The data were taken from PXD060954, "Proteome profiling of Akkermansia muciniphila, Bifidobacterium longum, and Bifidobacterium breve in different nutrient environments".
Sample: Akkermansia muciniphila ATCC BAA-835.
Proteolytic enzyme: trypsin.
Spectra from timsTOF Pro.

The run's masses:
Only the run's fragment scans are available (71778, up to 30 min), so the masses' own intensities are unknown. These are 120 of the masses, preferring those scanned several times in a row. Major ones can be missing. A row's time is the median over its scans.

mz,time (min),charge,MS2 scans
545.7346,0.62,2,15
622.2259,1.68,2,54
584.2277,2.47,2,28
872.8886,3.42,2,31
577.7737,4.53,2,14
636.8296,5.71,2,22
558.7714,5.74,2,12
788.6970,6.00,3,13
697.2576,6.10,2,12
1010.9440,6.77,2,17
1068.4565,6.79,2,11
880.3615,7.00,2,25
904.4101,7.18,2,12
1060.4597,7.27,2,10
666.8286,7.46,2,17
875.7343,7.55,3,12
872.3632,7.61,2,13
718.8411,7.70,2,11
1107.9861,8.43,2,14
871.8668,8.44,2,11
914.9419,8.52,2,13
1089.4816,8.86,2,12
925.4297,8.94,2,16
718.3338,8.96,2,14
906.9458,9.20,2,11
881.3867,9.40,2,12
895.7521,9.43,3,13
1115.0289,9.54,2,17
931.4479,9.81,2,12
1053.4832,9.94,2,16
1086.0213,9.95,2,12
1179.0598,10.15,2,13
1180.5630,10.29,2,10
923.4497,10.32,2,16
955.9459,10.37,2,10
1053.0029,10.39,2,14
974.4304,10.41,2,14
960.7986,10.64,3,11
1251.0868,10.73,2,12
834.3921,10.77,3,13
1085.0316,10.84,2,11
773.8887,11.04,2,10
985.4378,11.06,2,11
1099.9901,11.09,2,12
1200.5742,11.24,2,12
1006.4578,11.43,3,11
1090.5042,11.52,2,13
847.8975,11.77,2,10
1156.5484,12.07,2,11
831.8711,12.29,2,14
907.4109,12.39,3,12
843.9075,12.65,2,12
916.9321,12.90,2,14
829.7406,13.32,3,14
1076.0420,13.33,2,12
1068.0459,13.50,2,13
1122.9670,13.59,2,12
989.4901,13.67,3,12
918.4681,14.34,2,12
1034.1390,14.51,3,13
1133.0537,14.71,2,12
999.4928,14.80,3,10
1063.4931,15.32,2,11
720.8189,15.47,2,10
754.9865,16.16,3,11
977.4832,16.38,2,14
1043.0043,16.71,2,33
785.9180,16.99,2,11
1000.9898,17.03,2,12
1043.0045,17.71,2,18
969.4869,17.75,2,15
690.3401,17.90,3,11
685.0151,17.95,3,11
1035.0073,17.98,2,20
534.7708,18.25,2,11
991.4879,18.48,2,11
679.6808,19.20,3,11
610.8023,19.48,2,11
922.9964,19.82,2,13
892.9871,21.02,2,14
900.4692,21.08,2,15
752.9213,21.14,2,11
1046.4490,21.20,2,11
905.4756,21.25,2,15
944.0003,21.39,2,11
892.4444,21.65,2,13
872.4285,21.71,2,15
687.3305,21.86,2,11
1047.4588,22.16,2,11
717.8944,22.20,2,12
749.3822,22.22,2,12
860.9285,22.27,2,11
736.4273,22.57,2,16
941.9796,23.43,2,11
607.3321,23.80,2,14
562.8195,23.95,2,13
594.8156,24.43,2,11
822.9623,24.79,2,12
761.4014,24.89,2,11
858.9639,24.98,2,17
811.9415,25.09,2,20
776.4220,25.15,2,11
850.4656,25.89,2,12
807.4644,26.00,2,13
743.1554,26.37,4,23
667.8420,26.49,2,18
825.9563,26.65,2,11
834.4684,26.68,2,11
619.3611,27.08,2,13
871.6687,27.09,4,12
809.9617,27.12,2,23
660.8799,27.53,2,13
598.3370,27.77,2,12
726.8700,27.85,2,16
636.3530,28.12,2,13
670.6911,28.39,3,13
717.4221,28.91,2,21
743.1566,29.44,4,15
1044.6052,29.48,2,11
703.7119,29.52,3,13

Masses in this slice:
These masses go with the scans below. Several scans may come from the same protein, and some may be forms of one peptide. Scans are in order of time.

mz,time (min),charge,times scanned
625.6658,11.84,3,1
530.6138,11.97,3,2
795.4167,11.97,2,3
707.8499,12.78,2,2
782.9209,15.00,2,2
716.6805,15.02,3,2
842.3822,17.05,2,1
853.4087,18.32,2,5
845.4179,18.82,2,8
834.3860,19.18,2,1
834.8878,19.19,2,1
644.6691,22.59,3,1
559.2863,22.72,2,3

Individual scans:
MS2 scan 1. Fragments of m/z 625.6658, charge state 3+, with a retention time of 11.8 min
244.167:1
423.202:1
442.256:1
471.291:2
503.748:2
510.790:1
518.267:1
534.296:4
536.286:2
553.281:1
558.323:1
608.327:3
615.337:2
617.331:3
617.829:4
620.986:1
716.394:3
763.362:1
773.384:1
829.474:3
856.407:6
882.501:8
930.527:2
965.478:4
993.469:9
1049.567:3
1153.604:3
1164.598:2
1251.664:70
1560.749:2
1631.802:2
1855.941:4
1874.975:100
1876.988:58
Call: ERIEEAAGHPLNLNSPK - fairly high
Identified fragments: y2 244.167; y5 558.323; y8 882.501; b8 856.407; b9 993.469; b15 1631.802; a9 965.478

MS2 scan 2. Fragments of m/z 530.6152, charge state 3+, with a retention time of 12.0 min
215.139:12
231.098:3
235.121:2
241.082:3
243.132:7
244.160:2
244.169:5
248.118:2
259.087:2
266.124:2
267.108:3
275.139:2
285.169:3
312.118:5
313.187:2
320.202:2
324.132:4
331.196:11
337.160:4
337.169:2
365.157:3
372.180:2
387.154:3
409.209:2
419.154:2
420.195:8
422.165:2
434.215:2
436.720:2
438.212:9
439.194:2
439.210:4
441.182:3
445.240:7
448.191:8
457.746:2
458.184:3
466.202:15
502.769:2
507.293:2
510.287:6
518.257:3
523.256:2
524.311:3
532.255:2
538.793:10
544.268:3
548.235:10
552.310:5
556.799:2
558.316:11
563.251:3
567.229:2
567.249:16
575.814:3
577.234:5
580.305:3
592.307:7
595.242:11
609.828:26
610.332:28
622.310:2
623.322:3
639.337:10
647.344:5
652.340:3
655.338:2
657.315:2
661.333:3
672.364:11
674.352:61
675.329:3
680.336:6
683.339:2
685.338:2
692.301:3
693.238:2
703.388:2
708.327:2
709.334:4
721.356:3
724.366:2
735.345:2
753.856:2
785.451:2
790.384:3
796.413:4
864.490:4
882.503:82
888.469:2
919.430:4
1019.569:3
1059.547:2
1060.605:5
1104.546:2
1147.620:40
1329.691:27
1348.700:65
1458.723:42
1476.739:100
Against scan 1, this peptide measures about 285.15 Da lighter. The peaks in common include that scan's y2, y5 and y8. Moved by the same mass: scan 1's b9 to 708.327 (b7 here).
Call: IEEAAGHPLNLNSPK - high
Identified fragments: y2 244.169; y3 331.196; y4 445.240; y5 558.316; y6 672.364; y7 785.451; y8 882.503; y9 1019.569; y9(2+) 510.287; y10(2+) 538.793; y11 1147.620; y12(2+) 609.828; y13(2+) 674.352; y14 1476.739; b2 243.132; b3 372.180; b7 708.327; y3-18 313.187; y6-17 655.338; y8-18 864.490; y10-17 1059.547; y13-18 1329.691; y14-18 1458.723; a2 215.139; a7 680.336; internal AGH 266.124; internal AAGH 337.160; internal PLNLN 552.310; y12(2+) iso1 610.332

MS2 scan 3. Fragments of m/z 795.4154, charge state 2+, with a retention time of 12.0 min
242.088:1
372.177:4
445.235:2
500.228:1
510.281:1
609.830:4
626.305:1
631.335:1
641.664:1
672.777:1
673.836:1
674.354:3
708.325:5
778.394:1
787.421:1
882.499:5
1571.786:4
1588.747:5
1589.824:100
Same neutral mass as scan 2, in a different charge state and at about the same time. Recurring here: scan 2's b3, b7, y4, y8, y9(2+), y12(2+) and y13(2+).
Call: IEEAAGHPLNLNSPK - fairly high
Identified fragments: y4 445.235; y8 882.499; y9(2+) 510.281; y12(2+) 609.830; y13(2+) 674.354; b3 372.177; b7 708.325; b13(2+) 673.836; precursor 1589.824

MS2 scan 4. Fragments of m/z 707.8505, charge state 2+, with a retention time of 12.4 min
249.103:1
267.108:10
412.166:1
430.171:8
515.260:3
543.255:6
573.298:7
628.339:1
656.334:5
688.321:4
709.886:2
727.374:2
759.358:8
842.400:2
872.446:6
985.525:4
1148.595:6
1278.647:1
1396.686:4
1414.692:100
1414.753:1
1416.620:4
Call: HEYIIADTPEAR - high
Identified fragments: y5 573.298; y6 688.321; y7 759.358; y8 872.446; y9 985.525; y10 1148.595; b2 267.108; b3 430.171; b4 543.255; b5 656.334; b6 727.374; b7 842.400; b3-18 412.166; a4 515.260; a5 628.339; precursor 1414.692

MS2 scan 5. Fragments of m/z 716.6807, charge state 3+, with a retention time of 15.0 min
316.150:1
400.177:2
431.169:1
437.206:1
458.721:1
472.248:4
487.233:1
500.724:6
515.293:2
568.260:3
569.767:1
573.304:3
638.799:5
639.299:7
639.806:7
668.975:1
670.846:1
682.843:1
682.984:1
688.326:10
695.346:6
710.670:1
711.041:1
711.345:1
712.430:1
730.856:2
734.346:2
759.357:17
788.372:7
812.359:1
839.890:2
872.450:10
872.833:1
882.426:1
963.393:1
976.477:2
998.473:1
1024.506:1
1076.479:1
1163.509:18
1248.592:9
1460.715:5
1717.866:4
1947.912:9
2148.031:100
Against scan 4, the neutral mass is about 733.33 Da heavier. Shared peaks include scan 4's y5, y6, y7 and y8. Shifted by that mass: scan 4's b3 to 1163.509 (b9 here), b6 to 1460.715 (b12 here).
Call: TVDDFRHEYIIADTPEAR - high
Identified fragments: y4 472.248; y5 573.304; y6 688.326; y7 759.357; y8 872.450; y14 1717.866; y16 1947.912; b3 316.150; b6 734.346; b8(2+) 500.724; b9 1163.509; b10(2+) 638.799; b11(2+) 695.346; b12 1460.715; b12(2+) 730.856; b13(2+) 788.372; precursor-18(3+) 710.670; precursor 2148.031; b10(2+) iso1 639.299; b10(2+) iso2 639.806

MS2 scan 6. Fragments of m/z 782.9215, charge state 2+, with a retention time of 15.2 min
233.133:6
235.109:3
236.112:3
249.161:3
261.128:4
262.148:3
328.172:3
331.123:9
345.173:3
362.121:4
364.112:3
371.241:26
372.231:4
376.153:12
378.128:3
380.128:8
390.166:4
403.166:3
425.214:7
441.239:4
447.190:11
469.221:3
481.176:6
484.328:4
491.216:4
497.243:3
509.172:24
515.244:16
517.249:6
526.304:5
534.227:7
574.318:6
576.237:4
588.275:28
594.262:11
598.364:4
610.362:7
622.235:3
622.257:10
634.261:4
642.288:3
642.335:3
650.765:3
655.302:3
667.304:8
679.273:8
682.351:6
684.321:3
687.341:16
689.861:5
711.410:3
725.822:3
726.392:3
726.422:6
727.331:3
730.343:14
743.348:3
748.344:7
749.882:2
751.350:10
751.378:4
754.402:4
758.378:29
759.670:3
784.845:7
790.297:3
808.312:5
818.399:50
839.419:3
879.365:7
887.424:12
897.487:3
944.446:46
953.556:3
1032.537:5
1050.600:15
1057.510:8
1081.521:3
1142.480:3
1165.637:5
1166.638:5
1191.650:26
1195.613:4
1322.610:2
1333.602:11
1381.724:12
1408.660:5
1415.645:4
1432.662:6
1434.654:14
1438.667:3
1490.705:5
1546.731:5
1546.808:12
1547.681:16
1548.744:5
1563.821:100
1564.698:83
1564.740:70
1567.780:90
Call: LASQDPNLQNIPVR - fairly high
Identified fragments: y3 371.241; y4 484.328; y5 598.364; y6 726.422; y8 953.556; y9 1050.600; y10 1165.637; y13(2+) 726.392; b5 515.244; b8 839.419; b10 1081.521; y10-18(2+) 574.318; y12-17(2+) 682.351; b5-18 497.243; y10 iso1 1166.638
Another precursor seems to contribute: MTM[Oxidation]ELGEAVYYSR, 2+, precursor 783.35. Ions: b3 380.128; y3 425.214; b4 509.172; y4 588.275; b5 622.257; b6 679.273; y5 687.341; y6 758.378; y7 887.424; y8 944.446; y11 1333.602; y12 1434.654

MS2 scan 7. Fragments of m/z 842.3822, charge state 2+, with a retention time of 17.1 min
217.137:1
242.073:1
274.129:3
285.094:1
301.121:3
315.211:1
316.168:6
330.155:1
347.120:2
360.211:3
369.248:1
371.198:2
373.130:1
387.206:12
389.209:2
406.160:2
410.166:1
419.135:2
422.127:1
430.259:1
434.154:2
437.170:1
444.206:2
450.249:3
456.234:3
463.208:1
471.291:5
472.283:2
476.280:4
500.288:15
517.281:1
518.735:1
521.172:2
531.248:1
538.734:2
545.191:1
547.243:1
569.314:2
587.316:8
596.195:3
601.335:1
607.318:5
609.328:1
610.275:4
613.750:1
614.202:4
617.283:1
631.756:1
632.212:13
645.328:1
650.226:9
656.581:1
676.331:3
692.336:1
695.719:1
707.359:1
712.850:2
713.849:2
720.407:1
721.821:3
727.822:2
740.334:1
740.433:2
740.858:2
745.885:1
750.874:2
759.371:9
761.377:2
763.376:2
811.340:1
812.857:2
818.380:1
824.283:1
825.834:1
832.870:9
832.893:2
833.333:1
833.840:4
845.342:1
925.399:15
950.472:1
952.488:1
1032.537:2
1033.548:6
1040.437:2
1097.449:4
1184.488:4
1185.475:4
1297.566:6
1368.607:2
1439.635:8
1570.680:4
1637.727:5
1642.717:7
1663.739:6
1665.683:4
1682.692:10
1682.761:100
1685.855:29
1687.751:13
Call: IMAALSGDPAM[Oxidation]C[Carbamidomethyl]GAFR - high
Identified fragments: y4 450.249; y5 610.275; y8 925.399; y8(2+) 463.208; y9 1040.437; y10 1097.449; y11 1184.488; y12 1297.566; y13 1368.607; y14 1439.635; y15 1570.680; b3 316.168; b4 387.206; b5 500.288; b6 587.316; b8 759.371; b6-18 569.314; a2 217.137

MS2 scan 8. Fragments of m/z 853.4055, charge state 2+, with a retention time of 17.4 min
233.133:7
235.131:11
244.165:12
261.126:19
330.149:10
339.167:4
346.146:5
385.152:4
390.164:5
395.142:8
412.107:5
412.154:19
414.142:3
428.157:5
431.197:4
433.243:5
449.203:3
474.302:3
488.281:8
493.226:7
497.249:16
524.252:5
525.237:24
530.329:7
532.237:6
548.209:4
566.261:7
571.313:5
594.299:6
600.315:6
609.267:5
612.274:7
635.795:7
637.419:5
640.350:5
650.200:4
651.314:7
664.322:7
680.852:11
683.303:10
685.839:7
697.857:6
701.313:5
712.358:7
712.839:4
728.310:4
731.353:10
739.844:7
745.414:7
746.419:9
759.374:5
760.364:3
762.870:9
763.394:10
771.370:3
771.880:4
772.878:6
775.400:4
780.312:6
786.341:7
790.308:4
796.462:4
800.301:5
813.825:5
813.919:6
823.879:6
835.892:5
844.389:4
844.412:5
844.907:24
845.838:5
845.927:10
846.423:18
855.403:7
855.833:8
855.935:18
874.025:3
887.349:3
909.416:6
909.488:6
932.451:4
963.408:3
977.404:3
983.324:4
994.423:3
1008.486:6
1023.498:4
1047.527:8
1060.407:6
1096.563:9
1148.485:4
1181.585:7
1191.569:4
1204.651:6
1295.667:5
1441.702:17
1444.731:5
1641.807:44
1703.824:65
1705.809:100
Call: YTM[Oxidation]LSADYSQIELR - high
Identified fragments: y4 530.329; y6 745.414; y8 1023.498; y10 1181.585; y12 1441.702; y13(2+) 771.880; b3 412.154; b4 525.237; b5 612.274; b6 683.303; y12-18(2+) 712.358; y12-17(2+) 712.839; y13-18(2+) 762.870; b7-18 780.312; precursor-18(2+) 844.412; precursor-17(2+) 844.907; precursor 1705.809

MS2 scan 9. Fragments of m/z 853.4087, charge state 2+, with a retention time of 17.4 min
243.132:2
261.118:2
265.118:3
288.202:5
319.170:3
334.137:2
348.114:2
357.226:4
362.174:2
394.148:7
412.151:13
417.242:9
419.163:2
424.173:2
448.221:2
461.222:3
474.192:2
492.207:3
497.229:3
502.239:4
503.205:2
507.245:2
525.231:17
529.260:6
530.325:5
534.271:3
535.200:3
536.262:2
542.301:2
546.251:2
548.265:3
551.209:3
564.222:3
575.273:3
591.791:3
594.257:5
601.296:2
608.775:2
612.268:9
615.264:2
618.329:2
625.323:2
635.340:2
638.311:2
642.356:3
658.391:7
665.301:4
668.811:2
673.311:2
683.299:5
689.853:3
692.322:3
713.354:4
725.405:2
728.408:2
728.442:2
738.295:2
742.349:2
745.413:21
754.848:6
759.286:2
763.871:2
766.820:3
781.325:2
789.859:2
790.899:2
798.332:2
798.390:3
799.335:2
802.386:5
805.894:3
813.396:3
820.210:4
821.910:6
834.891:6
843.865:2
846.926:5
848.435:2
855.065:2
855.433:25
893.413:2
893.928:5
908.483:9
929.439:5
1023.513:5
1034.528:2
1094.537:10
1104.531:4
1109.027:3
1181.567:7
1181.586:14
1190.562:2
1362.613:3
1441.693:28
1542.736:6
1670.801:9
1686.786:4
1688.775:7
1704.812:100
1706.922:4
The same precursor as scan 8 and at about the same time. Shared peaks include scan 8's b4, b5, b6, y4, y6, y8, y10 and y12.
Call: YTM[Oxidation]LSADYSQIELR - high
Identified fragments: y2 288.202; y3 417.242; y4 530.325; y5 658.391; y6 745.413; y7 908.483; y8 1023.513; y9 1094.537; y10 1181.586; y12 1441.693; y13 1542.736; b2 265.118; b3 412.151; b4 525.231; b5 612.268; b6 683.299; b7 798.332; y6-17 728.408; b3-18 394.148; b5-18 594.257; b6-18 665.301; internal TM[Oxidation]L 362.174

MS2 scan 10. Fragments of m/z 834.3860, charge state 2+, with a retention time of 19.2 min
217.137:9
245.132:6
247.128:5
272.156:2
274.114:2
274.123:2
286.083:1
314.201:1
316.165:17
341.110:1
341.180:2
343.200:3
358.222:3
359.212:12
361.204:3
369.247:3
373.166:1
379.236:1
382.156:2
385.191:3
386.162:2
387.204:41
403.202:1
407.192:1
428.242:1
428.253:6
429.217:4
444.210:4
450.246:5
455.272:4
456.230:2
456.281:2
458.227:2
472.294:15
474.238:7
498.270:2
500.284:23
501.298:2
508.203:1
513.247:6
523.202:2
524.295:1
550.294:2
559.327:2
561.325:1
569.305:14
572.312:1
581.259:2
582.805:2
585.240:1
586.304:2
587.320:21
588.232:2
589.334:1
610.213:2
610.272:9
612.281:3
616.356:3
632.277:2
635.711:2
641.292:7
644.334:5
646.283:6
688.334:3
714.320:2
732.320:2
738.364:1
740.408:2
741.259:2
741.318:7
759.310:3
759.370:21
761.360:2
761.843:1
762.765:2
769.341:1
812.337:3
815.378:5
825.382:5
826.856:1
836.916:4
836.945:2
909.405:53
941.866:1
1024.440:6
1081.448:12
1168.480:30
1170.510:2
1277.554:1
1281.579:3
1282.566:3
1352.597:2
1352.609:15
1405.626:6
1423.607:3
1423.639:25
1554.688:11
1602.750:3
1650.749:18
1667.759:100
Compared with scan 7, this peptide measures about 15.99 Da lighter. The peaks in common include that scan's b3, b4, b5, b6, b8, y4 and y5. Moved by the same mass: scan 7's y8 to 909.405, y9 to 1024.440, y10 to 1081.448, y11 to 1168.480, y12 to 1281.579.
Call: IMAALSGDPAMC[Carbamidomethyl]GAFR - high
Identified fragments: y4 450.246; y5 610.272; y6 741.318; y8 909.405; y9 1024.440; y10 1081.448; y11 1168.480; y12 1281.579; y12(2+) 641.292; y13 1352.609; y14 1423.639; y15 1554.688; b2 245.132; b3 316.165; b4 387.204; b5 500.284; b6 587.320; b7 644.334; b8 759.370; y12-18(2+) 632.277; y14-18 1405.626; y15-17(2+) 769.341; b6-18 569.305; a2 217.137; a4 359.212; a5 472.294; a6 559.327; precursor-18(2+) 825.382; precursor 1667.759; internal MAA 274.123; internal AALS 343.200

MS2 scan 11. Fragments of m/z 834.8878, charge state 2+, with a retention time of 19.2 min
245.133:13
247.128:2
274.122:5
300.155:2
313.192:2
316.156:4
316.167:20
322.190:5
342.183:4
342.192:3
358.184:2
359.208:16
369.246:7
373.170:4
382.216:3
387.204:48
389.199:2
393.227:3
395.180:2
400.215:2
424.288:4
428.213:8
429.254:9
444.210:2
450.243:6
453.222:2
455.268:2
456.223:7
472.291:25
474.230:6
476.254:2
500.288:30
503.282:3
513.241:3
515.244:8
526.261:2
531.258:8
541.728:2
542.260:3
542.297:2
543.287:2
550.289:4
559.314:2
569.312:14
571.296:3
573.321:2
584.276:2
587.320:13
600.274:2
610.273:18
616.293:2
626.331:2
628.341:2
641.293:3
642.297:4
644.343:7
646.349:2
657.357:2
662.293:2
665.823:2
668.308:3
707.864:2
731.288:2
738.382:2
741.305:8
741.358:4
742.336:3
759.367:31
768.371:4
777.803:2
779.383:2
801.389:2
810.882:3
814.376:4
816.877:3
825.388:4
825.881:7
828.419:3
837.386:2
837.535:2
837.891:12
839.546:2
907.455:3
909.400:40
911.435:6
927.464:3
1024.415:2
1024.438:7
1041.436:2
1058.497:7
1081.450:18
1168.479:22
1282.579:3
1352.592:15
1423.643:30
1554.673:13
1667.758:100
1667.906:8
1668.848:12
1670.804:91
Call: IMAALSGDPAMC[Carbamidomethyl]GAFR with an M+1 precursor - high
Identified fragments: y2 322.190; y3 393.227; y4 450.243; y5 610.273; y6 741.305; y8 909.400; y9 1024.438; y10 1081.450; y11 1168.479; y12(2+) 641.293; y13 1352.592; y14 1423.643; y15 1554.673; b2 245.133; b3 316.167; b4 387.204; b5 500.288; b6 587.320; b7 644.343; b8 759.367; b10 927.464; b11 1058.497; b6-18 569.312; b7-18 626.331; b8-18 741.358; a4 359.208; a5 472.291; precursor-18(2+) 825.388; precursor-17(2+) 825.881; precursor 1667.758; internal MAA 274.122; internal LSGD 373.170

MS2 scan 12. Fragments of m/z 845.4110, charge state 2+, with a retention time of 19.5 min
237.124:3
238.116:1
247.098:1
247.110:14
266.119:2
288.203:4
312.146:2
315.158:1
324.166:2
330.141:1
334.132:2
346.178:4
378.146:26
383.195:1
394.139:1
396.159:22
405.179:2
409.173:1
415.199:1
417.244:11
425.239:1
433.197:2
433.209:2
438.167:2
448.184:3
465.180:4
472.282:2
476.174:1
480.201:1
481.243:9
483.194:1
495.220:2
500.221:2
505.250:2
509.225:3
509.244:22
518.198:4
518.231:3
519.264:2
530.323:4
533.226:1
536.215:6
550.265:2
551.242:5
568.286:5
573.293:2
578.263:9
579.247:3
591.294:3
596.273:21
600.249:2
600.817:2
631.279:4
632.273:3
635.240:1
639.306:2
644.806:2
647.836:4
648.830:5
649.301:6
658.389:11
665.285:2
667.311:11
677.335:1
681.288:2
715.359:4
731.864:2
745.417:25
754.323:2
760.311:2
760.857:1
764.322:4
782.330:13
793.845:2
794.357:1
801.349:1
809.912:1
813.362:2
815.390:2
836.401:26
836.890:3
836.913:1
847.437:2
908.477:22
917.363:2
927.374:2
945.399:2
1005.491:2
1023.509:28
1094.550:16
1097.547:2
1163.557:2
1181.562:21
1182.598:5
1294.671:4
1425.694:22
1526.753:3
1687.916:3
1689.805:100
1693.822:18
Compared with scan 8, the neutral mass is about 15.99 Da lighter. Shared peaks include that scan's y4, y6, y8 and y10. Moved by the same mass: that scan's b3 to 396.159, b4 to 509.244, b5 to 596.273, b6 to 667.311, y12 to 1425.694.
Call: YTMLSADYSQIELR - high
Identified fragments: y2 288.203; y3 417.244; y4 530.323; y5 658.389; y6 745.417; y7 908.477; y8 1023.509; y9 1094.550; y10 1181.562; y10(2+) 591.294; y11 1294.671; y11(2+) 647.836; y12 1425.694; y13 1526.753; b3 396.159; b4 509.244; b5 596.273; b6 667.311; b7 782.330; b8 945.399; y8-18 1005.491; y10-18 1163.557; b2-18 247.110; b3-18 378.146; b5-18 578.263; b6-18 649.301; b7-18 764.322; b8-18 927.374; a2 237.124; precursor-18(2+) 836.401; precursor-17(2+) 836.890; precursor 1689.805; internal TML 346.178; internal TMLS 433.209

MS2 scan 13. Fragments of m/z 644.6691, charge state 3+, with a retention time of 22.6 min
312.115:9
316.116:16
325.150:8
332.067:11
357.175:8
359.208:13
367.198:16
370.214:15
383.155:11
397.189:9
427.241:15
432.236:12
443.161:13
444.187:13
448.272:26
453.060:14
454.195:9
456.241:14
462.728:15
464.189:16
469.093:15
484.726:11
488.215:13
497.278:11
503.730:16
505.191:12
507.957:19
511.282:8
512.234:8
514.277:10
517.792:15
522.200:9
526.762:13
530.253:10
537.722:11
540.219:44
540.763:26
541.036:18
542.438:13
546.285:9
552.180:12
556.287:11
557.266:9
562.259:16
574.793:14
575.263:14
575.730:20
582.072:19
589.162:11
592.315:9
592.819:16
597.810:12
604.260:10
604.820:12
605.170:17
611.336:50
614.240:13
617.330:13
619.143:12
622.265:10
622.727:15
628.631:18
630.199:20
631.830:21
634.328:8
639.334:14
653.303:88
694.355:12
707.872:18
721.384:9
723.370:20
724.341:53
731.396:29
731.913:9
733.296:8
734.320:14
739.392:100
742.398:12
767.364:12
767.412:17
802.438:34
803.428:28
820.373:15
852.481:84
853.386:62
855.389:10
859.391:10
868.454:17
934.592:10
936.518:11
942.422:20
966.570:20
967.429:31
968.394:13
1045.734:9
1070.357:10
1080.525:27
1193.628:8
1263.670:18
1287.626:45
Call: HGMDVLAENLLQYSTIK - high
Identified fragments: y4 448.272; y5 611.336; y6 739.392; y7 852.481; y10(2+) 604.820; b5 540.219; b6 653.303; b7 724.341; b8 853.386; b9 967.429; b10 1080.525; b10(2+) 540.763; y6-18 721.384; y11-17(2+) 631.830; b5-18 522.200; internal ENL 357.175

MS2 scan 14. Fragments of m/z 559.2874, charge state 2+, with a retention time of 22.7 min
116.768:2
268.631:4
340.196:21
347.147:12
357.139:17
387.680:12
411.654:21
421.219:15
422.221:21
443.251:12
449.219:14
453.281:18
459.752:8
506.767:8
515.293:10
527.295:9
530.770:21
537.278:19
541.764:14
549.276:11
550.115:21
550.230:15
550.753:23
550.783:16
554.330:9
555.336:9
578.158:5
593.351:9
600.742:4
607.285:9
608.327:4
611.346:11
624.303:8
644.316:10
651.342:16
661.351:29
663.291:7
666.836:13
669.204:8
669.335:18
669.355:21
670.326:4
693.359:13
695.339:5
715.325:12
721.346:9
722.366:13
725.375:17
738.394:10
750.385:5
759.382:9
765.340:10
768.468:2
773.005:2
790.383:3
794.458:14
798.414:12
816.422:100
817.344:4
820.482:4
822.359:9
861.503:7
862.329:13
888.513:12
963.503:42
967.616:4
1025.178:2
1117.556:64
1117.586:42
Call: GPFFDTLLAH - high
Identified fragments: y3 340.196; y4 453.281; y5 554.330; y6 669.355; y7 816.422; y8 963.503; y9(2+) 530.770; b4 449.219; y6-18 651.342; y7-18 798.414; a4 421.219; precursor-17(2+) 550.783; internal DTLL 443.251

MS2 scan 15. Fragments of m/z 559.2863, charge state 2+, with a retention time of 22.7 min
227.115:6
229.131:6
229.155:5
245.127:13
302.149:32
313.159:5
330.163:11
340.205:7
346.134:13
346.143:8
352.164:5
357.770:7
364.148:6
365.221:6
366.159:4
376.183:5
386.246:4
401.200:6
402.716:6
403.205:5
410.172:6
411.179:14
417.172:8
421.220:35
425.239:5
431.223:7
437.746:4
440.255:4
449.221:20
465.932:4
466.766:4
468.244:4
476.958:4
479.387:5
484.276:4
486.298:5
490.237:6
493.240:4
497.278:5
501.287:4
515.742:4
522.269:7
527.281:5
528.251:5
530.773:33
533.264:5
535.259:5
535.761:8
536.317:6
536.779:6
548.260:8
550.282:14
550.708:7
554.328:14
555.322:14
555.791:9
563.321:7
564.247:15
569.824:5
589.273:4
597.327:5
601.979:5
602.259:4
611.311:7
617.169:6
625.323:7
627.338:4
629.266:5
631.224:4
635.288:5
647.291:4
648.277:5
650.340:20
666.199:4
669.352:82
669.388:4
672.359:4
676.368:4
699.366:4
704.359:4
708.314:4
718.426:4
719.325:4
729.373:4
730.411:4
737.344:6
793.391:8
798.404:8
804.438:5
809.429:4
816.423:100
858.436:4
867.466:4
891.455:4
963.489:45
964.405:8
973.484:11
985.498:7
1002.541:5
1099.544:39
The same precursor as scan 14 and at about the same time. Shared peaks include scan 14's b4, y5, y6, y7, y8 and y9(2+).
Call: GPFFDTLLAH - high
Identified fragments: y2 227.115; y5 554.328; y6 669.352; y7 816.423; y8 963.489; y9(2+) 530.773; b3 302.149; b4 449.221; b5 564.247; b8 891.455; y5-18 536.317; y7-18 798.404; b6-18 647.291; a4 421.220; precursor-18(2+) 550.282; internal PF 245.127; internal DTL 330.163; internal FDT 364.148; internal FFD 410.172

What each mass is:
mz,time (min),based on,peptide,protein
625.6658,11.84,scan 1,ERIEEAAGHPLNLNSPK,polA
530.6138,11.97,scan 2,IEEAAGHPLNLNSPK,polA
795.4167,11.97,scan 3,IEEAAGHPLNLNSPK,polA
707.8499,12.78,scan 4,HEYIIADTPEAR,polA
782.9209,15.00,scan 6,LASQDPNLQNIPVR,polA
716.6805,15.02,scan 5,TVDDFRHEYIIADTPEAR,polA
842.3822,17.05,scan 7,IMAALSGDPAM[Oxidation]C[Carbamidomethyl]GAFR,polA
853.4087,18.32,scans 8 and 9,YTM[Oxidation]LSADYSQIELR,polA
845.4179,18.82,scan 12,YTMLSADYSQIELR,polA
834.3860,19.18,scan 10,IMAALSGDPAMC[Carbamidomethyl]GAFR,polA
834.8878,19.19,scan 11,IMAALSGDPAMC[Carbamidomethyl]GAFR with an M+1 precursor,polA
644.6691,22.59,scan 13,HGMDVLAENLLQYSTIK,polA
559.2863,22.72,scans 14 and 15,GPFFDTLLAH,polA

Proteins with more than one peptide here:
- Scans 1, 2, 3, 4, 5, 6, 7, 8, 9, 10, 11, 12, 13, 14 and 15: 9 peptides of DNA polymerase I (polA, B2UNN5). These scans cover residues 350-367, 453-462, 471-487, 584-600, 686-699 and 717-746 of its 945 residues.